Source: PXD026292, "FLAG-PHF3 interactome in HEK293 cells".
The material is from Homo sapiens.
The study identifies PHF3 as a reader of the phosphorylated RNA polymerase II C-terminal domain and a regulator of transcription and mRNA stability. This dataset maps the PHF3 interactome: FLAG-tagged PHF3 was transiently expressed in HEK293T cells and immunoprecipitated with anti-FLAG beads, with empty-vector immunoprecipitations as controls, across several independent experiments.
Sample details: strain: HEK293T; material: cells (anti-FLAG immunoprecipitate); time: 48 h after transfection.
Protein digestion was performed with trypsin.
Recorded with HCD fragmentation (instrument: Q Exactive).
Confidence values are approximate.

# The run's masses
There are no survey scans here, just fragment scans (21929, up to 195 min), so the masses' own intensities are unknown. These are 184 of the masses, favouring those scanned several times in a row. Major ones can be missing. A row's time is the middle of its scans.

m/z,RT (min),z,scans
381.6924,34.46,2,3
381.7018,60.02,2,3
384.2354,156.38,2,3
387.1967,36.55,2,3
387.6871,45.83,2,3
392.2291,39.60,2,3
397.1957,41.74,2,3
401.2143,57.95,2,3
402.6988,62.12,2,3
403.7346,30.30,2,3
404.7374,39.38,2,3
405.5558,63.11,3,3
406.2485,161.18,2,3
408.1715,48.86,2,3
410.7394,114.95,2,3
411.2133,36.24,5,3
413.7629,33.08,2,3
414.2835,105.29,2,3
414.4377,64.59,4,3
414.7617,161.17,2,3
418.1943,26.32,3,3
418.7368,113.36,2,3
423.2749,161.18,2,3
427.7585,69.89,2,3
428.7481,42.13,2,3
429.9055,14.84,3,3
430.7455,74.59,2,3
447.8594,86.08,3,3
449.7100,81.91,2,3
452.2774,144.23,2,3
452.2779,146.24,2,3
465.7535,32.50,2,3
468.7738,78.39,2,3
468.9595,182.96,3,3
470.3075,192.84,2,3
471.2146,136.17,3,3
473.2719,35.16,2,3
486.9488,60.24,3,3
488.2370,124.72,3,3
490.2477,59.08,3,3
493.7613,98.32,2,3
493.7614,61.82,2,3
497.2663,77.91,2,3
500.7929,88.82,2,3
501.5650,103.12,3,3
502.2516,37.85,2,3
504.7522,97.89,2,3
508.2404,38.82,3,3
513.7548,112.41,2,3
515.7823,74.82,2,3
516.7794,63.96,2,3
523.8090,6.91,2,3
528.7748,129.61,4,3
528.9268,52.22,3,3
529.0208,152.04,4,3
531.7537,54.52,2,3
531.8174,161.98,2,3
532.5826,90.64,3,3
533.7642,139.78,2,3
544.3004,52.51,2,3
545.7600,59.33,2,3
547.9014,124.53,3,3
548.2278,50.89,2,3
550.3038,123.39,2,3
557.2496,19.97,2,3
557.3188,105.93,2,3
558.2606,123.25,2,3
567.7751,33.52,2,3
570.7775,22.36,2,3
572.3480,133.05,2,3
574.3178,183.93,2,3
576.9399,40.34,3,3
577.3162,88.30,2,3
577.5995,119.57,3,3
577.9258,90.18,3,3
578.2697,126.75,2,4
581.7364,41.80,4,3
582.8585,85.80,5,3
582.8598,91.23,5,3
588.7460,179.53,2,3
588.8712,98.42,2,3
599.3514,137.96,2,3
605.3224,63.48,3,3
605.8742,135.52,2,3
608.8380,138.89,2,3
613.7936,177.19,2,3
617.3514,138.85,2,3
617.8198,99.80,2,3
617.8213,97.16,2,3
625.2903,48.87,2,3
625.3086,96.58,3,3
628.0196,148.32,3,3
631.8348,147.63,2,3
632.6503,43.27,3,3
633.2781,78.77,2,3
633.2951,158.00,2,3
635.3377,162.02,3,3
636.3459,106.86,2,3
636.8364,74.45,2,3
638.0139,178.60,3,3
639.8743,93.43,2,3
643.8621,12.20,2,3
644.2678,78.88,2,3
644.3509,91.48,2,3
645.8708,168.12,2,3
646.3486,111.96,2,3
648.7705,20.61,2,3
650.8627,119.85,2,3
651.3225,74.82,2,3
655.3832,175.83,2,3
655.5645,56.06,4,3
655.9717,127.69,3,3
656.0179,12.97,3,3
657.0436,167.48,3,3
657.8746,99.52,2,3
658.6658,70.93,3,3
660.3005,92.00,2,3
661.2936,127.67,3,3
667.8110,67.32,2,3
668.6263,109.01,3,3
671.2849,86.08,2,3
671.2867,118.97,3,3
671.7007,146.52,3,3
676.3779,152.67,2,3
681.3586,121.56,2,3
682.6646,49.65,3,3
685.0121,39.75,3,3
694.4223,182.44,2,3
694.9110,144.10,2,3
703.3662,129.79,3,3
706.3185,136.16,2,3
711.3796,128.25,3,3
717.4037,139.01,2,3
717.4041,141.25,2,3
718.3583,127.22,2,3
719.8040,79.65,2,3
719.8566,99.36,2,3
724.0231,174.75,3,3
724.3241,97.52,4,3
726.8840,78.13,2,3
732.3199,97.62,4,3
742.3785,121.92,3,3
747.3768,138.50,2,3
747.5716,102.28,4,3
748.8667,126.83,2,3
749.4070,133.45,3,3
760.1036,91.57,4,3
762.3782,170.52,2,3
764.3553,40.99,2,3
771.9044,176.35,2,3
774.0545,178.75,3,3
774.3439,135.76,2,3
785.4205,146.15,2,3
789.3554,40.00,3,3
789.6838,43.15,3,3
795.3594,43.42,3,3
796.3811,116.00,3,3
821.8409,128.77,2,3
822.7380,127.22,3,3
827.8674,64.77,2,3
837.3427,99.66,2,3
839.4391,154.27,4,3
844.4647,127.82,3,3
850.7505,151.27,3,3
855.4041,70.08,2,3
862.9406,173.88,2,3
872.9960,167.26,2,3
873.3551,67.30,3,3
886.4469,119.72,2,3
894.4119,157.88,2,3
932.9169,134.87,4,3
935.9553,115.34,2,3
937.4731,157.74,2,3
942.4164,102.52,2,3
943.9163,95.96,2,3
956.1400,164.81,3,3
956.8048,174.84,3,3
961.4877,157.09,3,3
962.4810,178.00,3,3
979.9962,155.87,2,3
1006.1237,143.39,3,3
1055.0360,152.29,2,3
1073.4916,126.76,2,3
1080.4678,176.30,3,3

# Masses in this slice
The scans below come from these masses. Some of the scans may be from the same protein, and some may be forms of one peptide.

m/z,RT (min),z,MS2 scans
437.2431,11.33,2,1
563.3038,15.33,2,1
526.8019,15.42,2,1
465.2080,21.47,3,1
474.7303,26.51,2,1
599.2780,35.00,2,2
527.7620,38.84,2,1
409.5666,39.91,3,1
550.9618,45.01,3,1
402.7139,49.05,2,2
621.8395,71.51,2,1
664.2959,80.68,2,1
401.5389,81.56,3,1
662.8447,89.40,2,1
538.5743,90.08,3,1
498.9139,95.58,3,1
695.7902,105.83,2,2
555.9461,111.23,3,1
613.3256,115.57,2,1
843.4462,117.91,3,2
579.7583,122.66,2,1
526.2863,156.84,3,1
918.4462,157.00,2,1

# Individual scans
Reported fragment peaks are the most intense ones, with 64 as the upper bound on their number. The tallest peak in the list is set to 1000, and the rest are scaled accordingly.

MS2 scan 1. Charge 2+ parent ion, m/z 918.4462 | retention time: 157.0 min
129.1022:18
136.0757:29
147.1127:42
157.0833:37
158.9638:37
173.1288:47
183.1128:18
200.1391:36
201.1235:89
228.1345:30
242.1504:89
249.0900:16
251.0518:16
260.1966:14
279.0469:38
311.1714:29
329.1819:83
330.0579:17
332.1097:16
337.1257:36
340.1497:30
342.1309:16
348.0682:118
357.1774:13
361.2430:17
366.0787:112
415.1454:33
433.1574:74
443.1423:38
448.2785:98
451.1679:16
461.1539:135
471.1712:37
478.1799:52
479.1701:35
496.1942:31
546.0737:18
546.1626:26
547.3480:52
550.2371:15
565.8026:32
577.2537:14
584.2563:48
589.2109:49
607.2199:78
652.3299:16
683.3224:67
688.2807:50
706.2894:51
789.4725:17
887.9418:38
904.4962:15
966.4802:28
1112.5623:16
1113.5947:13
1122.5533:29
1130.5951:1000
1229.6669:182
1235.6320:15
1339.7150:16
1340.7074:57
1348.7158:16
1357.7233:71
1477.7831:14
Peak labels:
| m/z | ion |
|---|---|
| 129.1022 | y1-H2O |
| 147.1127 | y1 |
| 173.1288 | int SL-CO |
| 183.1128 | int SL-H2O |
| 200.1391 | int QV-CO |
| 201.1235 | int SL |
| 228.1345 | int QV |
| 242.1504 | int LQ |
| 251.0518 | a2 |
| 260.1966 | y2 |
| 279.0469 | b2 |
| 311.1714 | int SLQ-H2O |
| 329.1819 | int SLQ |
| 342.1309 | int PED |
| 348.0682 | b3-H2O |
| 361.2430 | y3 |
| 366.0787 | b3 |
| 448.2785 | y4 |
| 451.1679 | a4 |
| 461.1539 | b4-H2O |
| 471.1712 | int PEDE |
| 478.1799 | int C(mmts)SLQ |
| 479.1701 | b4 |
| 547.3480 | y5 |
| 565.8026 | y10(2+) |
| 584.2563 | int PEDEL |
| 589.2109 | b5-H2O |
| 607.2199 | b5 |
| 683.3224 | int PEDELV |
| 688.2807 | b6-H2O |
| 706.2894 | b6 |
| 789.4725 | y7 |
| 904.4962 | y8 |
| 1130.5951 | y10 |
| 1229.6669 | y11 |
| 1339.7150 | y12-H2O |
| 1340.7074 | y12-NH3 |
| 1357.7233 | y12 |
Top candidate: EC(mmts)SLQVPEDELVSTLK
ID confidence: 99%
Next best: -
Source protein: Ubiquitin-like protein 4A (UBL4A, P11441)

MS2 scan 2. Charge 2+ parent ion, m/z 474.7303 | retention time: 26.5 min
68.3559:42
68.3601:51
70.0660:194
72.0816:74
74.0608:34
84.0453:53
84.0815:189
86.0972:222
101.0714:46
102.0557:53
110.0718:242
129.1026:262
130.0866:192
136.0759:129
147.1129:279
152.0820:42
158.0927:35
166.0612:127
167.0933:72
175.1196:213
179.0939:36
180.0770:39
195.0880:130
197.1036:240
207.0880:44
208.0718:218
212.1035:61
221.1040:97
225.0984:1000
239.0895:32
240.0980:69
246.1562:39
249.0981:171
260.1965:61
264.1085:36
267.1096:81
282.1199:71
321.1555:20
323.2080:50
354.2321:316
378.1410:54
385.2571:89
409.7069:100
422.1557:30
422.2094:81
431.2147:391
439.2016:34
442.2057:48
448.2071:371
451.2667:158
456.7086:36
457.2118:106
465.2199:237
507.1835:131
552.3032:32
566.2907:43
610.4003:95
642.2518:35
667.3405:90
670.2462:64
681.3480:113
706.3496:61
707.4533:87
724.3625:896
Peak labels:
| m/z | ion |
|---|---|
| 74.0608 | imm. T |
| 86.0972 | imm. L/I |
| 110.0718 | imm. H |
| 136.0759 | imm. Y |
| 158.0927 | y1-NH3 |
| 167.0933 | int HG-CO |
| 175.1196 | y1 |
| 195.0880 | int HG |
| 197.1036 | a2 |
| 207.0880 | b2-H2O |
| 225.0984 | b2 |
| 264.1085 | b3-H2O |
| 282.1199 | b3 |
| 321.1555 | y2-NH3 |
| 422.2094 | y7-H2O(2+) |
| 431.2147 | y7(2+) |
| 451.2667 | y3 |
| 566.2907 | y4 |
| 667.3405 | y5 |
| 706.3496 | y6-H2O |
| 724.3625 | y6 |
Top candidate: SHGTDLYR
ID confidence: 99%
Next best: -
Source protein: Corepressor interacting with RBPJ 1 (CIR1, Q86X95)

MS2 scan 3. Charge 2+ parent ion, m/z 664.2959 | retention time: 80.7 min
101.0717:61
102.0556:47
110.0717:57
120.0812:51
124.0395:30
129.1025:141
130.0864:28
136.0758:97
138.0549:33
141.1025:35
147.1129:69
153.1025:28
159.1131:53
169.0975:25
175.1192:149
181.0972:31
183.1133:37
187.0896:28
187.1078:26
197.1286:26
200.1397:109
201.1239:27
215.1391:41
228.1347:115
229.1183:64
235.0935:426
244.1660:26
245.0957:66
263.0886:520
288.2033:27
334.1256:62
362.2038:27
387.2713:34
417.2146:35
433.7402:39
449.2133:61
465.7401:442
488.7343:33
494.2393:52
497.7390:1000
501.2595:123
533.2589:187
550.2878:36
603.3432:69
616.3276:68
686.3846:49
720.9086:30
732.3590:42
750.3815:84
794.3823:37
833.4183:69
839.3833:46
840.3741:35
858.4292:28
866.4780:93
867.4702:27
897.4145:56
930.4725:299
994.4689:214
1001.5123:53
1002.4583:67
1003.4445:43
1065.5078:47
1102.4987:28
Peak labels:
| m/z | ion |
|---|---|
| 102.0556 | imm. E |
| 141.1025 | int AP-CO |
| 169.0975 | int AP |
| 175.1192 | y1 |
| 201.1239 | int EV-CO |
| 229.1183 | int EV |
| 235.0935 | a2 |
| 245.0957 | int PM(ox) |
| 263.0886 | b2 |
| 288.2033 | y2 |
| 334.1256 | b3 |
| 387.2713 | y3 |
| 417.2146 | y7-CH4SO(2+) |
| 449.2133 | y7(2+) |
| 465.7401 | y8-CH4SO(2+) |
| 488.7343 | y8-H2O(2+) |
| 497.7390 | y8(2+) |
| 501.2595 | y9-CH4SO(2+) |
| 533.2589 | y9(2+) |
| 603.3432 | y5 |
| 686.3846 | y6-CH4SO |
| 750.3815 | y6 |
| 833.4183 | y7-CH4SO |
| 897.4145 | y7 |
| 930.4725 | y8-CH4SO |
| 994.4689 | y8 |
| 1001.5123 | y9-CH4SO |
| 1065.5078 | y9 |
Top candidate: C(mmts)LAPM(ox)M(ox)SEVIR
ID confidence: 99%
Next best: -
Source protein: Trifunctional enzyme subunit alpha, mitochondrial (HADHA, P40939)

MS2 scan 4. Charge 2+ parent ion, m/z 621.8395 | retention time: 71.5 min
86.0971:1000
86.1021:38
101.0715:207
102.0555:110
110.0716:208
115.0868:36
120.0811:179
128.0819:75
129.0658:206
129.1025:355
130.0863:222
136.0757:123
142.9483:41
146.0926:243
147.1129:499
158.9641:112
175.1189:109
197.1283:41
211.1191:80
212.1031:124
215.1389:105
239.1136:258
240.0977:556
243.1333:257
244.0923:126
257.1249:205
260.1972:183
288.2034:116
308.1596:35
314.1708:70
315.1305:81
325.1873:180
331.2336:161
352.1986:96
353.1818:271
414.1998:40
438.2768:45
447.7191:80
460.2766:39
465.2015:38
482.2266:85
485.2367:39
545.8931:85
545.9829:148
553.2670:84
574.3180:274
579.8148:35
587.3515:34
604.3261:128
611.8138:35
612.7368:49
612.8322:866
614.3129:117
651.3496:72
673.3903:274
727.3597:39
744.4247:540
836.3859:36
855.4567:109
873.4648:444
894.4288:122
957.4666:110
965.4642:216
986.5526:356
Peak labels:
| m/z | ion |
|---|---|
| 86.0971 | imm. L/I |
| 101.0715 | a1 |
| 102.0555 | imm. E |
| 129.1025 | y1-H2O |
| 130.0863 | y1-NH3 |
| 147.1129 | y1 |
| 215.1389 | int LE-CO |
| 239.1136 | b2-H2O |
| 240.0977 | b2-NH3 |
| 243.1333 | int LE |
| 244.0923 | int NE |
| 257.1249 | b2 |
| 260.1972 | y2 |
| 314.1708 | int LEA |
| 315.1305 | int NEA |
| 331.2336 | y3 |
| 352.1986 | b3-H2O |
| 353.1818 | b3-NH3 |
| 414.1998 | int EAVN |
| 460.2766 | y4 |
| 482.2266 | b4-NH3 |
| 553.2670 | b5-NH3 |
| 574.3180 | y5 |
| 612.8322 | parent-H2O(2+) |
| 651.3496 | b6-H2O |
| 673.3903 | y6 |
| 744.4247 | y7 |
| 855.4567 | y8-H2O |
| 873.4648 | y8 |
| 894.4288 | b8-H2O |
| 965.4642 | b9-H2O |
| 986.5526 | y9 |
Top candidate: QQLEAVNEAIK
ID confidence: 99%
Next best: -
Source protein: Structural maintenance of chromosomes protein 2 (SMC2, O95347)

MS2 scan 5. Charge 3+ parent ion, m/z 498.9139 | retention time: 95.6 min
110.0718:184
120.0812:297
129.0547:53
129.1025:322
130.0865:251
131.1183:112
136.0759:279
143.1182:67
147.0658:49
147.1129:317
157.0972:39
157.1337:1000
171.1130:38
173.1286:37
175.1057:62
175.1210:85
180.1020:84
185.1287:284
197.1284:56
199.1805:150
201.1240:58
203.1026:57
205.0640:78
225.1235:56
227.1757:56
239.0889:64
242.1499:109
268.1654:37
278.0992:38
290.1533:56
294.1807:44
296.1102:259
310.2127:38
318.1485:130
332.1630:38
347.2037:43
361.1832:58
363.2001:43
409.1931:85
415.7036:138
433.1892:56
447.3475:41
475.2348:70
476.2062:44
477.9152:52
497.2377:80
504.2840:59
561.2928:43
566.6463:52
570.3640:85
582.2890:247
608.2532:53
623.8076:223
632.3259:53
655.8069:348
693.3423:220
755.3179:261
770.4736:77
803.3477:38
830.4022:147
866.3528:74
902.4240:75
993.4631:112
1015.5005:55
Peak labels:
| m/z | ion |
|---|---|
| 110.0718 | imm. H |
| 129.1025 | y1-H2O |
| 130.0865 | y1-NH3 |
| 136.0759 | imm. Y |
| 143.1182 | int GL-CO |
| 147.1129 | y1 |
| 157.1337 | a2 |
| 171.1130 | int GL |
| 185.1287 | b2 |
| 205.0640 | int M(ox)G |
| 268.1654 | b3-CH4SO |
| 278.0992 | y2-H2O |
| 296.1102 | y2 |
| 318.1485 | int LM(ox)G |
| 332.1630 | b3 |
| 409.1931 | y3 |
| 415.7036 | y7(2+) |
| 475.2348 | y12(3+) |
| 497.2377 | y8(2+) |
| 582.2890 | y10(2+) |
| 623.8076 | y11-CH4SO(2+) |
| 655.8069 | y11(2+) |
| 693.3423 | y6 |
| 830.4022 | y7 |
| 993.4631 | y8 |
Top candidate: ALM(ox)GLYHGQVLC(mmts)K
ID confidence: 99%
Next best: -
Source protein: Trifunctional enzyme subunit alpha, mitochondrial (HADHA, P40939)

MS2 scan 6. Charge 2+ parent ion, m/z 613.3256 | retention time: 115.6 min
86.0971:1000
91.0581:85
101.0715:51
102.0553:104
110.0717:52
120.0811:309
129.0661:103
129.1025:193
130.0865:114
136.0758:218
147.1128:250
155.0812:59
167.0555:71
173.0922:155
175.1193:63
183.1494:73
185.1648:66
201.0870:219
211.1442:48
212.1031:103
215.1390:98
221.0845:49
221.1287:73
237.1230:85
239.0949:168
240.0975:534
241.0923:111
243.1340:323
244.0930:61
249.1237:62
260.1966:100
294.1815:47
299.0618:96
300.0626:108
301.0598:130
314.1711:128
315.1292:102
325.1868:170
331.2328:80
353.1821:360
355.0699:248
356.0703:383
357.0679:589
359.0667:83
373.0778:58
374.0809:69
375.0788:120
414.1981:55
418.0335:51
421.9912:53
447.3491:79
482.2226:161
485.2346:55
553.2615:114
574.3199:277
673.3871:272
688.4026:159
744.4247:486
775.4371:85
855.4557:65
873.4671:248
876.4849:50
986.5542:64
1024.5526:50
Compared with scan 4, the neutral mass is about 17.03 Da lighter. Shared peaks include that scan's y1, y2, y3, y5, y6, y7, y8 and y9. Moved by the same mass: scan 4's b2 to 240.0975.
Peak labels:
| m/z | ion |
|---|---|
| 86.0971 | imm. L/I |
| 101.0715 | imm. Q |
| 102.0553 | imm. E |
| 129.1025 | y1-H2O |
| 130.0865 | y1-NH3 |
| 147.1128 | y1 |
| 173.0922 | int EA-CO |
| 201.0870 | int EA |
| 212.1031 | a2 |
| 215.1390 | int LE-CO |
| 240.0975 | b2 |
| 243.1340 | int LE |
| 244.0930 | int NE |
| 260.1966 | y2 |
| 314.1711 | int LEA |
| 315.1292 | int NEA |
| 325.1868 | a3 |
| 331.2328 | y3 |
| 353.1821 | b3 |
| 414.1981 | int EAVN |
| 482.2226 | b4 |
| 553.2615 | b5 |
| 574.3199 | y5 |
| 673.3871 | y6 |
| 744.4247 | y7 |
| 855.4557 | y8-H2O |
| 873.4671 | y8 |
| 986.5542 | y9 |
Top candidate: (pyro)-QQLEAVNEAIK
ID confidence: 99%
Next best: -
Source protein: Structural maintenance of chromosomes protein 2 (SMC2, O95347)

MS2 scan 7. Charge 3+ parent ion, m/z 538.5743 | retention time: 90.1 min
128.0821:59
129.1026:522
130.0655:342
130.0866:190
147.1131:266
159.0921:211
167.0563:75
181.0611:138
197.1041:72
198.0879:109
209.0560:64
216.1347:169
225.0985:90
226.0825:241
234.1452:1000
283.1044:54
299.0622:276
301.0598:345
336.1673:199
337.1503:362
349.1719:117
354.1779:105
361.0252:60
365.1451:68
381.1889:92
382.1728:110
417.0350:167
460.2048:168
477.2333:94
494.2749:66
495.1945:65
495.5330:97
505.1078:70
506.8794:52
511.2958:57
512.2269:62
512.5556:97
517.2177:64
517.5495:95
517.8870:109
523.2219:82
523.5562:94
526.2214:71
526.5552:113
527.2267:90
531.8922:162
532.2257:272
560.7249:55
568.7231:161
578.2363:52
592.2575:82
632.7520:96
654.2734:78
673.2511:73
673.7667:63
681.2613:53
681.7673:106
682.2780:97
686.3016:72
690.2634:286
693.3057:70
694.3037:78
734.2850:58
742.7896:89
Peak labels:
| m/z | ion |
|---|---|
| 129.1026 | y1-H2O |
| 130.0866 | y1-NH3 |
| 147.1131 | y1 |
| 216.1347 | y2-H2O |
| 234.1452 | y2 |
| 349.1719 | y3 |
| 531.8922 | parent-H2O(3+) |
| 532.2257 | parent-NH3(3+) |
| 568.7231 | y9(2+) |
| 681.2613 | b11-NH3(2+) |
| 681.7673 | b11-NH3(2+) iso1 |
| 694.3037 | y6-H2O |
Top candidate: KISM(ox)QC(mmts)FDFTDSK as its M+2 isotope
ID confidence: 45%
Next best: -
Source protein: Intermembrane lipid transfer protein VPS13C (VPS13C, Q709C8), if the peptide is right

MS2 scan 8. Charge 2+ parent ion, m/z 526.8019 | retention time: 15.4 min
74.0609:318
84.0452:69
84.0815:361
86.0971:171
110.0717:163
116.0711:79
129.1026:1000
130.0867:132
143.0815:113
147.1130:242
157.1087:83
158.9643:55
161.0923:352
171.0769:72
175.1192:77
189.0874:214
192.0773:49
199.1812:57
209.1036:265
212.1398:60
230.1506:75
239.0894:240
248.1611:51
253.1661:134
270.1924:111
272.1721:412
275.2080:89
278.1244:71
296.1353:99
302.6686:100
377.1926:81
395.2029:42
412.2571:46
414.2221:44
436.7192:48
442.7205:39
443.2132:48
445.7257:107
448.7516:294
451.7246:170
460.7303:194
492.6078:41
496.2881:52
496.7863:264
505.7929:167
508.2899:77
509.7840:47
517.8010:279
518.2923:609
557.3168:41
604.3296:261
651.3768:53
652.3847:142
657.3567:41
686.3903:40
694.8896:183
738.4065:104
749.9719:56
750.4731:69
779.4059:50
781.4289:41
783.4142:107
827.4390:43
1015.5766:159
Peak labels:
| m/z | ion |
|---|---|
| 84.0452 | imm. E-H2O |
| 86.0971 | imm. L/I |
| 157.1087 | y1-H2O |
| 175.1192 | y1 |
| 253.1661 | b2-NH3 |
| 270.1924 | b2 |
| 272.1721 | y2 |
| 496.2881 | b4 |
| 517.8010 | parent-H2O(2+) |
| 518.2923 | parent-NH3(2+) |
| 557.3168 | y4 |
| 652.3847 | b5 |
| 781.4289 | b6 |
| 783.4142 | y6 |
Top candidate: LRPEREPR
ID confidence: 98%
Next best: -
Source protein: Transcription intermediary factor 1-beta (TRIM28, Q13263)

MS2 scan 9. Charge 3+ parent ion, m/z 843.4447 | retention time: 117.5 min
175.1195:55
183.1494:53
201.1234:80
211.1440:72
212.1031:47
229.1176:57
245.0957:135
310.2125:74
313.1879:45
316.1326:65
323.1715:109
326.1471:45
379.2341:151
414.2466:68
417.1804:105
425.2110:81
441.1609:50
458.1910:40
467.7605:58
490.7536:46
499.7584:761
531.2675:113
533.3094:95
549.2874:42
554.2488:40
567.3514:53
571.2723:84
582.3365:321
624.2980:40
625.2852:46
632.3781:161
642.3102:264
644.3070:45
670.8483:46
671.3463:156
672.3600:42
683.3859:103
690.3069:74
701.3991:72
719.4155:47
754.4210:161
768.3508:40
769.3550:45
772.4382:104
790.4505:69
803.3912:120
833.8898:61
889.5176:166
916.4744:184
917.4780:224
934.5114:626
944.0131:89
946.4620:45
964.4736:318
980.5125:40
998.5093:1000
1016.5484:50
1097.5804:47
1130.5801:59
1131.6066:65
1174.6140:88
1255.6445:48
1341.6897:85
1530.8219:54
Peak labels:
| m/z | ion |
|---|---|
| 175.1195 | y1 |
| 183.1494 | int PL-CO |
| 211.1440 | int PL |
| 245.0957 | int PM(ox) |
| 310.2125 | int PLV |
| 313.1879 | b3 |
| 316.1326 | int PM(ox)A |
| 323.1715 | int APGP |
| 379.2341 | int PAPL |
| 414.2466 | y4 |
| 417.1804 | int PM(ox)AT |
| 458.1910 | int AQEE |
| 467.7605 | y10-CH4SO(2+) |
| 490.7536 | y10-H2O(2+) |
| 499.7584 | y10(2+) |
| 533.3094 | int PGPAPL |
| 549.2874 | y11(2+) |
| 554.2488 | b5-NH3 |
| 567.3514 | int PLVSAV |
| 571.2723 | b5 |
| 582.3365 | y6 |
| 624.2980 | b6-H2O |
| 625.2852 | b6-NH3 |
| 642.3102 | b6 |
| 683.3859 | y7 |
| 754.4210 | y8 |
| 934.5114 | y10-CH4SO |
| 944.0131 | y20(2+) |
| 946.4620 | b10-H2O |
| 964.4736 | b10 |
| 998.5093 | y10 |
| 1097.5804 | y11 |
| 1174.6140 | b12 |
| 1255.6445 | y13 |
| 1530.8219 | b16 |
Top candidate: LAQEEAPGPAPLVSAVPM(ox)ATPAPAAR
ID confidence: 99%
Next best: -
Source protein: Calmodulin-regulated spectrin-associated protein 3 (CAMSAP3, Q9P1Y5)
Looks chimeric with: DLDPNNVIIEQEER/2 at m/z 842.41, with b2 229.1176, y5 690.3069, b7 768.3508, y6 803.3912, y7 916.4744

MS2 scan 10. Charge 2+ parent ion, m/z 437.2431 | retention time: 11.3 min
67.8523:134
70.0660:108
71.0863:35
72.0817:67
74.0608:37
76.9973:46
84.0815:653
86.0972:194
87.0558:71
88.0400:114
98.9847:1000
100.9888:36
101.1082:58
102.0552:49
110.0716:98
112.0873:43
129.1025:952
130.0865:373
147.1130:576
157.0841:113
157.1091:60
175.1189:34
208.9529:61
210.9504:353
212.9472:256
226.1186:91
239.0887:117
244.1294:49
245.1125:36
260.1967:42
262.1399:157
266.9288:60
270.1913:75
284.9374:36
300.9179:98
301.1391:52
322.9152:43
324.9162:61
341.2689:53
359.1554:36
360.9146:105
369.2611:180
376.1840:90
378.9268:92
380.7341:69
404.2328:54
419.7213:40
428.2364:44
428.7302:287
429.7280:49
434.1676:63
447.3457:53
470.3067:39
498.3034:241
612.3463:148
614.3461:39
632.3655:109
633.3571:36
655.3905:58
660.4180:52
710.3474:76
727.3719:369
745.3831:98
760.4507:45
Peak labels:
| m/z | ion |
|---|---|
| 72.0817 | imm. V |
| 84.0815 | imm. K-NH3 |
| 86.0972 | imm. L/I |
| 87.0558 | imm. N |
| 88.0400 | imm. D |
| 101.1082 | imm. K |
| 102.0552 | imm. E |
| 112.0873 | imm. R-NH3 |
| 129.1025 | y1-H2O |
| 130.0865 | y1-NH3 |
| 147.1130 | y1 |
| 244.1294 | y2-H2O |
| 245.1125 | y2-NH3 |
| 262.1399 | y2 |
| 270.1913 | b2 |
| 341.2689 | a3 |
| 359.1554 | y3-NH3 |
| 369.2611 | b3 |
| 376.1840 | y3 |
| 428.2364 | parent-H2O(2+) |
| 428.7302 | parent-NH3(2+) |
| 470.3067 | a4 |
| 498.3034 | b4 |
| 612.3463 | b5 |
| 710.3474 | b6-NH3 |
| 727.3719 | b6 |
Top candidate: RIVENDK
ID confidence: 99%
Next best: -
Source protein: Structural maintenance of chromosomes protein 2 (SMC2, O95347)

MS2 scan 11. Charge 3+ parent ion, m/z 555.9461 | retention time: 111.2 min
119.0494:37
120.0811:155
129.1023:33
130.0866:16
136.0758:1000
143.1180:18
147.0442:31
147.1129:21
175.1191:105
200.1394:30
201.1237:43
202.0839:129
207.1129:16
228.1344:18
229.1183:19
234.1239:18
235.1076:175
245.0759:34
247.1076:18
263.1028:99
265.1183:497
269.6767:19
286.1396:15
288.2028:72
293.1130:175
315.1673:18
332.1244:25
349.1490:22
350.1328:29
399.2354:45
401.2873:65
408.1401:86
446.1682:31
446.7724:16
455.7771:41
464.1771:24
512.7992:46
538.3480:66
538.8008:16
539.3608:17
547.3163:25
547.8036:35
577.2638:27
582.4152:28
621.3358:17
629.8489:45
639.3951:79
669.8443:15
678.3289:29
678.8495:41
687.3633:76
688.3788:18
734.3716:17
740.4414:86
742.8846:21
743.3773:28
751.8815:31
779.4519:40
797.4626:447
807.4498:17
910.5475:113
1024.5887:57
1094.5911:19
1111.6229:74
Peak labels:
| m/z | ion |
|---|---|
| 120.0811 | imm. F |
| 136.0758 | imm. Y |
| 175.1191 | y1 |
| 200.1394 | int NL-CO |
| 202.0839 | int SN |
| 207.1129 | int FS-CO |
| 228.1344 | int NL |
| 235.1076 | int FS |
| 245.0759 | int ED |
| 263.1028 | int DF |
| 265.1183 | a2 |
| 269.6767 | y4(2+) |
| 288.2028 | y2 |
| 293.1130 | b2 |
| 315.1673 | int SNL |
| 332.1244 | int DFS-H2O |
| 349.1490 | int FSN |
| 350.1328 | int DFS |
| 399.2354 | y7(2+) |
| 401.2873 | y3 |
| 408.1401 | b3 |
| 446.7724 | y8-H2O(2+) |
| 455.7771 | y8(2+) |
| 464.1771 | int DFSN |
| 512.7992 | y9(2+) |
| 538.3480 | y4 |
| 547.8036 | y10-NH3(2+) |
| 621.3358 | y11-NH3(2+) |
| 629.8489 | y11(2+) |
| 639.3951 | y5 |
| 678.8495 | y12-NH3(2+) |
| 687.3633 | y12(2+) |
| 740.4414 | y6 |
| 742.8846 | y13-H2O(2+) |
| 743.3773 | y13-NH3(2+) |
| 751.8815 | y13(2+) |
| 779.4519 | y7-H2O |
| 797.4626 | y7 |
| 910.5475 | y8 |
| 1024.5887 | y9 |
| 1094.5911 | y10-NH3 |
| 1111.6229 | y10 |
Top candidate: YEDFSNLGTTHLLR
ID confidence: 99%
Next best: -
Source protein: Cytochrome b-c1 complex subunit 2, mitochondrial (UQCRC2, P22695)

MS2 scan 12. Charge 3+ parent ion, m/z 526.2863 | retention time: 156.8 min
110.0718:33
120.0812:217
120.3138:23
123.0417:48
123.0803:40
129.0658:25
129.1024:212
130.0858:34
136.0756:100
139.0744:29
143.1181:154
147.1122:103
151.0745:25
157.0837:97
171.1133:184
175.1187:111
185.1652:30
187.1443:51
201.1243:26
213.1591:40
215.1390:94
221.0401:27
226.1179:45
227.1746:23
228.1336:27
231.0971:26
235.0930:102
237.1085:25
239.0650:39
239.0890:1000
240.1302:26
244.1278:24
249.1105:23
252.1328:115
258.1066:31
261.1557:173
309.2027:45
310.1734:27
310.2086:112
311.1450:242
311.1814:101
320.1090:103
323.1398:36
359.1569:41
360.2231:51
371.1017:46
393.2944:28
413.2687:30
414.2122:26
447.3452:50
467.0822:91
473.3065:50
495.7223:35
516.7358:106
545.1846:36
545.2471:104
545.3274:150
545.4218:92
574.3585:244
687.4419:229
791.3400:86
Peak labels:
| m/z | ion |
|---|---|
| 129.1024 | y1-H2O |
| 130.0858 | y1-NH3 |
| 143.1181 | a2 |
| 147.1122 | y1 |
| 171.1133 | b2 |
| 244.1278 | y2-NH3 |
| 261.1557 | y2 |
| 320.1090 | b3 |
| 359.1569 | int TEQ |
| 360.2231 | y3 |
| 473.3065 | y4 |
| 574.3585 | y5 |
| 687.4419 | y6 |
| 791.3400 | b7 |
Top candidate: VAC(mmts)ITEQVLTLVNK
ID confidence: 99%
Next best: -
Source protein: Dolichyl-diphosphooligosaccharide--protein glycosyltransferase subunit 1 (RPN1, P04843)

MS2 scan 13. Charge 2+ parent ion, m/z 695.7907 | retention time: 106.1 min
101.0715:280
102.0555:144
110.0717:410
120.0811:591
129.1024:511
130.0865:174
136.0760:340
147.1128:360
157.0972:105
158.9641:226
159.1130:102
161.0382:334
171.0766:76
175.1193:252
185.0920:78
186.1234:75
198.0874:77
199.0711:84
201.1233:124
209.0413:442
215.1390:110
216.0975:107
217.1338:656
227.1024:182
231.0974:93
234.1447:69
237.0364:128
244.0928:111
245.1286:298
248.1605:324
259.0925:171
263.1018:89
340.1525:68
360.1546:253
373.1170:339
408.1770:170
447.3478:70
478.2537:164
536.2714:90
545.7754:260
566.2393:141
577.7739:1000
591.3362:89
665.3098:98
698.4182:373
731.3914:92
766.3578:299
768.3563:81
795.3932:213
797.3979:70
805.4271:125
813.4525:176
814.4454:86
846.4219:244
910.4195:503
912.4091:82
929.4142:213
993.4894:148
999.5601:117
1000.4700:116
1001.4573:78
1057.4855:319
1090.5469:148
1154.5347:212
Peak labels:
| m/z | ion |
|---|---|
| 102.0555 | a1 |
| 136.0760 | imm. Y |
| 175.1193 | y1 |
| 216.0975 | a2 |
| 244.0928 | b2 |
| 373.1170 | b3-H2O |
| 566.2393 | y4 |
| 665.3098 | y5 |
| 766.3578 | y6 |
| 912.4091 | y7-NH3 |
| 929.4142 | y7 |
| 1000.4700 | y8 |
Top candidate: ENM(ox)AYTVEC(mmts)LR
ID confidence: 99%
Next best: -
Source protein: Cytochrome b-c1 complex subunit 2, mitochondrial (UQCRC2, P22695)

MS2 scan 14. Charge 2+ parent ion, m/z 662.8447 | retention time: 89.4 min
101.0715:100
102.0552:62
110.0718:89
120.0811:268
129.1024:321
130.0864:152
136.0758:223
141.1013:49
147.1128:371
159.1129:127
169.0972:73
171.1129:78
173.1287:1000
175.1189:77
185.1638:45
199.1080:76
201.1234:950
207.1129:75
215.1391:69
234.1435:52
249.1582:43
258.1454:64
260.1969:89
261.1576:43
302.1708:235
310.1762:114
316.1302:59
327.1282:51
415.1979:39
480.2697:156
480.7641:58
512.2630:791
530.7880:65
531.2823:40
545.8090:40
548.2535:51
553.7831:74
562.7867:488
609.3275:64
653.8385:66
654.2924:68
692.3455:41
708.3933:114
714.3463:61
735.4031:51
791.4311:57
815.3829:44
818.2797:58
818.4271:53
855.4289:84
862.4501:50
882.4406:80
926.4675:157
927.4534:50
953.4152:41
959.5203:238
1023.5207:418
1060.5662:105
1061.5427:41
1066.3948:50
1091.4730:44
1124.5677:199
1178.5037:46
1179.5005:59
Peak labels:
| m/z | ion |
|---|---|
| 102.0552 | imm. E |
| 129.1024 | y1-H2O |
| 130.0864 | y1-NH3 |
| 136.0758 | imm. Y |
| 141.1013 | int PA-CO |
| 147.1128 | y1 |
| 169.0972 | int PA |
| 171.1129 | int GI |
| 173.1287 | a2 |
| 199.1080 | int TP |
| 201.1234 | b2 |
| 302.1708 | b3 |
| 310.1762 | y2 |
| 316.1302 | int PAM(ox) |
| 415.1979 | int PAM(ox)V |
| 512.2630 | y9(2+) |
| 530.7880 | y10-CH4SO(2+) |
| 553.7831 | y10-H2O(2+) |
| 562.7867 | y10(2+) |
| 609.3275 | y5 |
| 653.8385 | parent-H2O(2+) |
| 708.3933 | y6 |
| 791.4311 | y7-CH4SO |
| 855.4289 | y7 |
| 926.4675 | y8 |
| 959.5203 | y9-CH4SO |
| 1023.5207 | y9 |
| 1060.5662 | y10-CH4SO |
| 1124.5677 | y10 |
Top candidate: TVTPAM(ox)VEGIYK
ID confidence: 99%
Next best: -
Source protein: Calmodulin-regulated spectrin-associated protein 3 (CAMSAP3, Q9P1Y5)

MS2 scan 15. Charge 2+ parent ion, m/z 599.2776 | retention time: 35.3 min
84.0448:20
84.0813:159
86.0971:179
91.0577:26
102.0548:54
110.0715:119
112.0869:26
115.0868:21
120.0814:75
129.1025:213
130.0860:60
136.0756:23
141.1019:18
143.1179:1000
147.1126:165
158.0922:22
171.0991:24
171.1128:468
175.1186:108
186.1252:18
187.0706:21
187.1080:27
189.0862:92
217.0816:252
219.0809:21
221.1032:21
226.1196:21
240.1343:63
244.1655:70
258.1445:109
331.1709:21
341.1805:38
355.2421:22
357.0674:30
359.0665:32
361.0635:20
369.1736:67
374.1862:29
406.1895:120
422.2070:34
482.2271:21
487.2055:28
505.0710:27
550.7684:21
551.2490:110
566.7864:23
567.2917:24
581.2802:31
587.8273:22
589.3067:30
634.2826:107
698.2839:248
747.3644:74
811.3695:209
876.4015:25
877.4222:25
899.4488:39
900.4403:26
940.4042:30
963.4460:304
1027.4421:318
Peak labels:
| m/z | ion |
|---|---|
| 84.0448 | imm. E-H2O |
| 84.0813 | imm. K-NH3 |
| 86.0971 | imm. L/I |
| 102.0548 | imm. E |
| 129.1025 | y1-H2O |
| 130.0860 | y1-NH3 |
| 143.1179 | a2 |
| 147.1126 | y1 |
| 171.1128 | b2 |
| 187.1080 | int VS |
| 189.0862 | int SE-CO |
| 217.0816 | int SE |
| 240.1343 | b3-H2O |
| 258.1445 | b3 |
| 369.1736 | b4-H2O |
| 374.1862 | y6-CH4SO(2+) |
| 406.1895 | y6(2+) |
| 422.2070 | y3 |
| 551.2490 | y4 |
| 634.2826 | y5-CH4SO |
| 698.2839 | y5 |
| 747.3644 | y6-CH4SO |
| 811.3695 | y6 |
| 940.4042 | y7 |
| 963.4460 | y8-CH4SO |
| 1027.4421 | y8 |
Top candidate: AVSEIM(ox)EM(ox)QK
ID confidence: 99%
Next best: -
Source protein: Isoform 4 of Inhibitor of nuclear factor kappa-B kinase-interacting protein (IKBIP, Q70UQ0-4)

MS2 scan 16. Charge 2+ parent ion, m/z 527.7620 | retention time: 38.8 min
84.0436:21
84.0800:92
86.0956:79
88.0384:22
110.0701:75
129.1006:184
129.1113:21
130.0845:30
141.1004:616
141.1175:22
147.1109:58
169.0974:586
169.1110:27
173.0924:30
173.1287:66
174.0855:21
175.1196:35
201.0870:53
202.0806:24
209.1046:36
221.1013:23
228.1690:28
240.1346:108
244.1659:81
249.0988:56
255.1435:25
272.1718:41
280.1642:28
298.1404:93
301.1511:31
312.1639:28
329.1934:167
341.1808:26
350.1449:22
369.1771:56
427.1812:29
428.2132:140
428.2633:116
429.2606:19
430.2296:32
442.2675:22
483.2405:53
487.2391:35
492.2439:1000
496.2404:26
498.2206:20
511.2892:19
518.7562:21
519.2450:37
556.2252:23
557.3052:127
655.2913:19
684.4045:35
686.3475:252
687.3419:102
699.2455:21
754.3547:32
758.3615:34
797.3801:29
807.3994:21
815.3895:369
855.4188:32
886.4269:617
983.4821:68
Peak labels:
| m/z | ion |
|---|---|
| 84.0436 | imm. E-H2O |
| 141.1004 | a2 |
| 169.0974 | b2 |
| 173.0924 | int AE-CO |
| 175.1196 | y1 |
| 201.0870 | int AE |
| 240.1346 | b3 |
| 255.1435 | y2-NH3 |
| 272.1718 | y2 |
| 298.1404 | int PAE |
| 312.1639 | y3-NH3 |
| 329.1934 | y3 |
| 341.1808 | a4 |
| 369.1771 | b4 |
| 427.1812 | int PAEE |
| 428.2633 | y4 |
| 483.2405 | y9-H2O(2+) |
| 492.2439 | y9(2+) |
| 498.2206 | b5 |
| 518.7562 | parent-H2O(2+) |
| 519.2450 | parent-NH3(2+) |
| 556.2252 | int PAEEE |
| 557.3052 | y5 |
| 655.2913 | int PAEEEV |
| 686.3475 | y6 |
| 797.3801 | y7-H2O |
| 815.3895 | y7 |
| 886.4269 | y8 |
| 983.4821 | y9 |
Top candidate: APAEEEVGPR
ID confidence: 99%
Next best: -
Source protein: Calmodulin-regulated spectrin-associated protein 3 (CAMSAP3, Q9P1Y5)

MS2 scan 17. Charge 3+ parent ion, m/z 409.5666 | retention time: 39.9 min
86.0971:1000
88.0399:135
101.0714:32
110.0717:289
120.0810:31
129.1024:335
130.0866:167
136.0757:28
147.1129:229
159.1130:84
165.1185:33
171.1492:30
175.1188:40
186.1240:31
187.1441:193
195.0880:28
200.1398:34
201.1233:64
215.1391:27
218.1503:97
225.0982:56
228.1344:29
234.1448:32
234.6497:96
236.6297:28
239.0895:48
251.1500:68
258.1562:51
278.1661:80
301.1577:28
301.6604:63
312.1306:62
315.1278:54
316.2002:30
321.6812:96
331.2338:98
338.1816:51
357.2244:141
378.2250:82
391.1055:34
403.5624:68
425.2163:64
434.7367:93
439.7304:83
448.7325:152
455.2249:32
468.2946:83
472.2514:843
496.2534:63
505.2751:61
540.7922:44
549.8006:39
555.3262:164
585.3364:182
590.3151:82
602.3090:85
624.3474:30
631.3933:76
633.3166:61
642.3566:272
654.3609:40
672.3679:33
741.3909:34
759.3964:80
Peak labels:
| m/z | ion |
|---|---|
| 86.0971 | imm. L/I |
| 88.0399 | imm. D |
| 110.0717 | imm. H |
| 129.1024 | y1-H2O |
| 130.0866 | y1-NH3 |
| 147.1129 | y1 |
| 200.1398 | y2-H2O |
| 201.1233 | y2-NH3 |
| 218.1503 | y2 |
| 225.0982 | int SH |
| 234.6497 | y4(2+) |
| 236.6297 | b4(2+) |
| 251.1500 | int HL |
| 258.1562 | b2 |
| 278.1661 | y5(2+) |
| 312.1306 | int SSH |
| 321.6812 | y6(2+) |
| 331.2338 | y3 |
| 338.1816 | int SHL |
| 357.2244 | b3 |
| 378.2250 | y7(2+) |
| 403.5624 | parent-H2O(3+) |
| 425.2163 | int LSSH |
| 439.7304 | b8-H2O(2+) |
| 448.7325 | b8(2+) |
| 455.2249 | b4-NH3 |
| 468.2946 | y4 |
| 472.2514 | b4 |
| 505.2751 | b9(2+) |
| 540.7922 | b10(2+) |
| 555.3262 | y5 |
| 585.3364 | b5 |
| 624.3474 | y6-H2O |
| 642.3566 | y6 |
| 654.3609 | b6-H2O |
| 672.3679 | b6 |
| 741.3909 | b7-H2O |
| 759.3964 | b7 |
Top candidate: RTVDLSSHLAK
ID confidence: 99%
Next best: -
Source protein: Dolichyl-diphosphooligosaccharide--protein glycosyltransferase subunit 1 (RPN1, P04843)

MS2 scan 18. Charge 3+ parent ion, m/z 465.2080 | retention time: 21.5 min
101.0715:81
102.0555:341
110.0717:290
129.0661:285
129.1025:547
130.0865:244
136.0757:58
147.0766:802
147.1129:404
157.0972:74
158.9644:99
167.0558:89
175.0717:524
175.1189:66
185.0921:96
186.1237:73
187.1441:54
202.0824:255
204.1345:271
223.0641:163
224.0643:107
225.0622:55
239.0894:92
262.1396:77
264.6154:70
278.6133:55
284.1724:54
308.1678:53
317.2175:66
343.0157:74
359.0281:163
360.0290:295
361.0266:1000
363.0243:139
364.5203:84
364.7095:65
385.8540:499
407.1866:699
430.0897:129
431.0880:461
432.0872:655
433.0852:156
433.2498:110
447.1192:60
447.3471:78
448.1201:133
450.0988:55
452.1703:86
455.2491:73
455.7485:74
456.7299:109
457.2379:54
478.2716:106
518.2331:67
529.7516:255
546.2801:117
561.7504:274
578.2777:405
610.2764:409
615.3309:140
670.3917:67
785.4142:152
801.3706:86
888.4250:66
Peak labels:
| m/z | ion |
|---|---|
| 102.0555 | imm. E |
| 110.0717 | imm. H |
| 129.1025 | y1-H2O |
| 130.0865 | y1-NH3 |
| 147.0766 | a2 |
| 147.1129 | y1 |
| 175.0717 | b2 |
| 186.1237 | y2-H2O |
| 204.1345 | y2 |
| 317.2175 | y3 |
| 407.1866 | y11(3+) |
| 518.2331 | y9(2+) |
| 529.7516 | y10-CH4SO(2+) |
| 561.7504 | y10(2+) |
| 578.2777 | y11-CH4SO(2+) |
| 610.2764 | y11(2+) |
| 888.4250 | y8 |
Top candidate: SSPSM(ox)SHM(ox)EALGK
ID confidence: 99%
Next best: -
Source protein: Calmodulin-regulated spectrin-associated protein 3 (CAMSAP3, Q9P1Y5)

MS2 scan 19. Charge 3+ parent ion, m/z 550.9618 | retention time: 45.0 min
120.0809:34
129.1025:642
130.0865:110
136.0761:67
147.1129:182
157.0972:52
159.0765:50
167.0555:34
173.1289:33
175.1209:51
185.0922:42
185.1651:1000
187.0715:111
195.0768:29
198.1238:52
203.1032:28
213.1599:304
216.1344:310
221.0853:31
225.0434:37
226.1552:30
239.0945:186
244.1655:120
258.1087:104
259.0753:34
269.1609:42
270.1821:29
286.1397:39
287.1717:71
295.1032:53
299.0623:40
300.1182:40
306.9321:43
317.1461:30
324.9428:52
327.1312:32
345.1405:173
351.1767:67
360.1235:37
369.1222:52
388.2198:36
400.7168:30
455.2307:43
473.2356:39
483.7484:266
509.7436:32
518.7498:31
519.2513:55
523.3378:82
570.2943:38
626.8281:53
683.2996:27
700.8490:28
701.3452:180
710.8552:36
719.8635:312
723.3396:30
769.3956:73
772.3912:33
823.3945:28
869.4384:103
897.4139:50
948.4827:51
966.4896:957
Peak labels:
| m/z | ion |
|---|---|
| 129.1025 | y1-H2O |
| 130.0865 | y1-NH3 |
| 147.1129 | y1 |
| 157.0972 | y3-H2O(2+) |
| 159.0765 | int AS |
| 185.0922 | int PS |
| 185.1651 | a2 |
| 187.0715 | int GE |
| 198.1238 | int SK-H2O |
| 213.1599 | b2 |
| 216.1344 | int SK |
| 226.1552 | y2-H2O |
| 244.1655 | y2 |
| 258.1087 | int GEA |
| 269.1609 | int ASK-H2O |
| 270.1821 | b3 |
| 286.1397 | int VGE |
| 287.1717 | int ASK |
| 345.1405 | int GEAS |
| 351.1767 | y7(2+) |
| 388.2198 | y4 |
| 483.7484 | y10(2+) |
| 626.8281 | y13(2+) |
| 701.3452 | y7 |
| 710.8552 | y15-H2O(2+) |
| 719.8635 | y15(2+) |
| 769.3956 | y16(2+) |
| 772.3912 | y8 |
| 869.4384 | y9 |
| 948.4827 | y10-H2O |
| 966.4896 | y10 |
Top candidate: LVGEASKPPAPSEGSPK
ID confidence: 99%
Next best: -
Source protein: Calmodulin-regulated spectrin-associated protein 3 (CAMSAP3, Q9P1Y5)

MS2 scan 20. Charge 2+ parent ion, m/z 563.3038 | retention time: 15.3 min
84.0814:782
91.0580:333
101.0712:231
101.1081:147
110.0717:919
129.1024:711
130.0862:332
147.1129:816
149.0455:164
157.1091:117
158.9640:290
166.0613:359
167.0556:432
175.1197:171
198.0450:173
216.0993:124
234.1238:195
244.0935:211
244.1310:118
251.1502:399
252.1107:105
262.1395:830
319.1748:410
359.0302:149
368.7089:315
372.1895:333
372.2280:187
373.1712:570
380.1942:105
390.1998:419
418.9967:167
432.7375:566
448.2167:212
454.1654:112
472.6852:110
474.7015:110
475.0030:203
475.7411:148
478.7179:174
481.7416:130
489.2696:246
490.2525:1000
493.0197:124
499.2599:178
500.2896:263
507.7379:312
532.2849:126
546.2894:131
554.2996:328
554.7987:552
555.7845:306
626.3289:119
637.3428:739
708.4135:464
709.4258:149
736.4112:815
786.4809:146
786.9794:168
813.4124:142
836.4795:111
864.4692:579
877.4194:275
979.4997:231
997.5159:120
Peak labels:
| m/z | ion |
|---|---|
| 84.0814 | imm. K-NH3 |
| 101.0712 | imm. Q |
| 101.1081 | imm. K |
| 110.0717 | imm. H |
| 129.1024 | y1-H2O |
| 130.0862 | y1-NH3 |
| 147.1129 | y1 |
| 216.0993 | int QD-CO |
| 244.0935 | int QD |
| 244.1310 | y2-H2O |
| 262.1395 | y2 |
| 319.1748 | b5(2+) |
| 368.7089 | b6(2+) |
| 372.1895 | y3-H2O |
| 373.1712 | y3-NH3 |
| 390.1998 | y3 |
| 432.7375 | b7(2+) |
| 481.7416 | b8-NH3(2+) |
| 489.2696 | y4 |
| 490.2525 | b8(2+) |
| 500.2896 | b4 |
| 554.2996 | parent-H2O(2+) |
| 626.3289 | y5 |
| 637.3428 | b5 |
| 708.4135 | a6 |
| 736.4112 | b6 |
| 836.4795 | a7 |
| 864.4692 | b7 |
| 979.4997 | b8 |
Top candidate: RLTEHVQDK
ID confidence: 99%
Next best: -
Source protein: Glycerol-3-phosphate acyltransferase 4 (GPAT4, Q86UL3)

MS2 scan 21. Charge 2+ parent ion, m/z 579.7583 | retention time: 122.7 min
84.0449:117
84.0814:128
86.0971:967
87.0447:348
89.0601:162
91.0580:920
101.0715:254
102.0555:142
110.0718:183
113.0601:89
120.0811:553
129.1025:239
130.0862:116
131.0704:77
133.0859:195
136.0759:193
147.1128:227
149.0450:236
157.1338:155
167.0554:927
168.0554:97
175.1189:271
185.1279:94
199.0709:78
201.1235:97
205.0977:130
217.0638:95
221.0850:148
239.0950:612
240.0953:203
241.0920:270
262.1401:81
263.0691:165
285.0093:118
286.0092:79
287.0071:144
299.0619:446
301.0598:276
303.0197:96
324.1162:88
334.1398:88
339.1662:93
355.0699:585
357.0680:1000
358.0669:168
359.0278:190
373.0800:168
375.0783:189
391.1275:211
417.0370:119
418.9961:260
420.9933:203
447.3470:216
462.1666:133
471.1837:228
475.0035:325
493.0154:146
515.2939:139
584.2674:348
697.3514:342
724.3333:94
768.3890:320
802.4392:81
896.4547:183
Peak labels:
| m/z | ion |
|---|---|
| 84.0449 | imm. Q-NH3 |
| 86.0971 | imm. L/I |
| 101.0715 | imm. Q |
| 120.0811 | imm. F |
| 175.1189 | y1 |
| 199.0709 | b2-CH4SO |
| 263.0691 | b2 |
| 324.1162 | y2 |
| 391.1275 | b3 |
| 462.1666 | b4 |
| 471.1837 | y3 |
| 584.2674 | y4 |
| 697.3514 | y5 |
| 768.3890 | y6 |
| 896.4547 | y7 |
Top candidate: M(ox)DQAIIFC(mmts)R
ID confidence: 99%
Next best: -
Source protein: ATP-dependent RNA helicase DDX1 (DDX1, Q92499)

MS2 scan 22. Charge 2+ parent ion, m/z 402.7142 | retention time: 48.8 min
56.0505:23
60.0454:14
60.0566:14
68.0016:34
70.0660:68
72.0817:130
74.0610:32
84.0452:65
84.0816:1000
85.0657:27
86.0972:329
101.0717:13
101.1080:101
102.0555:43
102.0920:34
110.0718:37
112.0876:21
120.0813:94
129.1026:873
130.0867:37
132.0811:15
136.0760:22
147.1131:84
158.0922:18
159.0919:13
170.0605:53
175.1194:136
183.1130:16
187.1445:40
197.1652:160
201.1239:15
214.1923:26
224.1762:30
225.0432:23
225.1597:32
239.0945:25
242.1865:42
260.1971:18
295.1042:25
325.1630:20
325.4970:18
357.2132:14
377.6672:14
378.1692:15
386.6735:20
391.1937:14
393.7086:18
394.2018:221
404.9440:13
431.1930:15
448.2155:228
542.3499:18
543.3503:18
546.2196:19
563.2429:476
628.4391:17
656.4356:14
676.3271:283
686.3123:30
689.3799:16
Peak labels:
| m/z | ion |
|---|---|
| 60.0454 | imm. S |
| 84.0452 | imm. E-H2O |
| 84.0816 | imm. K-NH3 |
| 86.0972 | imm. L/I |
| 101.1080 | a1 |
| 102.0555 | imm. E |
| 112.0876 | imm. R-NH3 |
| 158.0922 | y1-NH3 |
| 175.1194 | y1 |
| 214.1923 | a2 |
| 224.1762 | b2-H2O |
| 225.1597 | b2-NH3 |
| 242.1865 | b2 |
| 357.2132 | b3 |
| 391.1937 | y3 |
| 393.7086 | parent-H2O(2+) |
| 394.2018 | parent-NH3(2+) |
| 431.1930 | y4-NH3 |
| 448.2155 | y4 |
| 546.2196 | y5-NH3 |
| 563.2429 | y5 |
| 676.3271 | y6 |
Top candidate: KIDGSER
ID confidence: 99%
Next best: -

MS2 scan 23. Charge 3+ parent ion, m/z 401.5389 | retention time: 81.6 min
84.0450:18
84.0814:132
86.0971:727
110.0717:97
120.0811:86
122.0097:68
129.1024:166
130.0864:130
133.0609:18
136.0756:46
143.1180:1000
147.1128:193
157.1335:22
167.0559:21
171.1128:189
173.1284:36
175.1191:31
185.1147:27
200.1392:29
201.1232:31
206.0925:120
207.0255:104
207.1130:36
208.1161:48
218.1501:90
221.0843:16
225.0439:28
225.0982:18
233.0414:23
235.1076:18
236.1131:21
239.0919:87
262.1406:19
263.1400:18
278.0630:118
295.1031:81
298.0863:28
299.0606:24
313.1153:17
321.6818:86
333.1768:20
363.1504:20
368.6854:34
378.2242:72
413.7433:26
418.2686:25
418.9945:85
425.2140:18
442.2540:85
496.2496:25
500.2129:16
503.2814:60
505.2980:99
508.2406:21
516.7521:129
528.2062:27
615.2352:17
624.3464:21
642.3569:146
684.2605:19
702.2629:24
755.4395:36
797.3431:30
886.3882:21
Peak labels:
| m/z | ion |
|---|---|
| 84.0814 | imm. K-NH3 |
| 86.0971 | imm. L/I |
| 110.0717 | imm. H |
| 129.1024 | y1-H2O |
| 130.0864 | y1-NH3 |
| 143.1180 | a2 |
| 147.1128 | y1 |
| 171.1128 | b2 |
| 200.1392 | y2-H2O |
| 201.1232 | y2-NH3 |
| 207.0255 | int C(mmts)G |
| 218.1501 | y2 |
| 225.0982 | int HS |
| 278.0630 | int C(mmts)GA |
| 321.6818 | y6(2+) |
| 378.2242 | y7(2+) |
| 413.7433 | y8(2+) |
| 418.2686 | y4 |
| 425.2140 | int IHSS |
| 442.2540 | y9(2+) |
| 505.2980 | y5 |
| 508.2406 | y10-NH3(2+) |
| 516.7521 | y10(2+) |
| 624.3464 | y6-H2O |
| 642.3569 | y6 |
| 755.4395 | y7 |
Top candidate: GLC(mmts)GAIHSSIAK
ID confidence: 99%
Next best: -
Source protein: ATP synthase F(1) complex subunit gamma, mitochondrial (ATP5F1C, P36542)

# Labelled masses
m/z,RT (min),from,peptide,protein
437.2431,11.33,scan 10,RIVENDK,SMC2
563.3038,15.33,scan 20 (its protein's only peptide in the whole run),RLTEHVQDK,GPAT4 (rests on one peptide)
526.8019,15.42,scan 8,LRPEREPR,TRIM28
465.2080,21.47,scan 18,SSPSM(ox)SHM(ox)EALGK,CAMSAP3
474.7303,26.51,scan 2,SHGTDLYR,CIR1
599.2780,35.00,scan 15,AVSEIM(ox)EM(ox)QK,IKBIP
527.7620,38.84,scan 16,APAEEEVGPR,CAMSAP3
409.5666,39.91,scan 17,RTVDLSSHLAK,RPN1
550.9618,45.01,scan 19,LVGEASKPPAPSEGSPK,CAMSAP3
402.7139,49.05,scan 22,KIDGSER,-
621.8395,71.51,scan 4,QQLEAVNEAIK,SMC2
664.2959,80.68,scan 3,C(mmts)LAPM(ox)M(ox)SEVIR,HADHA
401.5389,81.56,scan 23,GLC(mmts)GAIHSSIAK,ATP5F1C
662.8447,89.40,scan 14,TVTPAM(ox)VEGIYK,CAMSAP3
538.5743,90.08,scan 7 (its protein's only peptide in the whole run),KISM(ox)QC(mmts)FDFTDSK as its M+2 isotope (only a guess),"VPS13C, if the peptide is right (rests on one peptide)"
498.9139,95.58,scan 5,ALM(ox)GLYHGQVLC(mmts)K,HADHA
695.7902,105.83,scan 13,ENM(ox)AYTVEC(mmts)LR,UQCRC2
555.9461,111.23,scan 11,YEDFSNLGTTHLLR,UQCRC2
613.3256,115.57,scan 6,(pyro)-QQLEAVNEAIK,SMC2
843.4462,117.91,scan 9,LAQEEAPGPAPLVSAVPM(ox)ATPAPAAR,CAMSAP3
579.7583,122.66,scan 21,M(ox)DQAIIFC(mmts)R,DDX1
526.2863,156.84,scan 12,VAC(mmts)ITEQVLTLVNK,RPN1
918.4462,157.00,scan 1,EC(mmts)SLQVPEDELVSTLK,UBL4A

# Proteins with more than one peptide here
- Scans 3 and 5: 2 peptides of Trifunctional enzyme subunit alpha, mitochondrial (HADHA, P40939). These scans cover residues 338-350 and 550-560 of its 763 residues.
- Scans 4, 6 and 10: 2 peptides of Structural maintenance of chromosomes protein 2 (SMC2, O95347). These scans cover residues 838-848 and 1006-1012 of its 1197 residues.
- Scans 9, 14, 16, 18 and 19: 5 peptides of Calmodulin-regulated spectrin-associated protein 3 (CAMSAP3, Q9P1Y5). These scans cover residues 379-391, 533-549, 938-973 and 1192-1203 of its 1249 residues.
- Scans 11 and 13: 2 peptides of Cytochrome b-c1 complex subunit 2, mitochondrial (UQCRC2, P22695). These scans cover residues 71-84 and 117-127 of its 453 residues.
- Scans 12 and 17: 2 peptides of Dolichyl-diphosphooligosaccharide--protein glycosyltransferase subunit 1 (RPN1, P04843). These scans cover residues 38-48 and 475-488 of its 607 residues.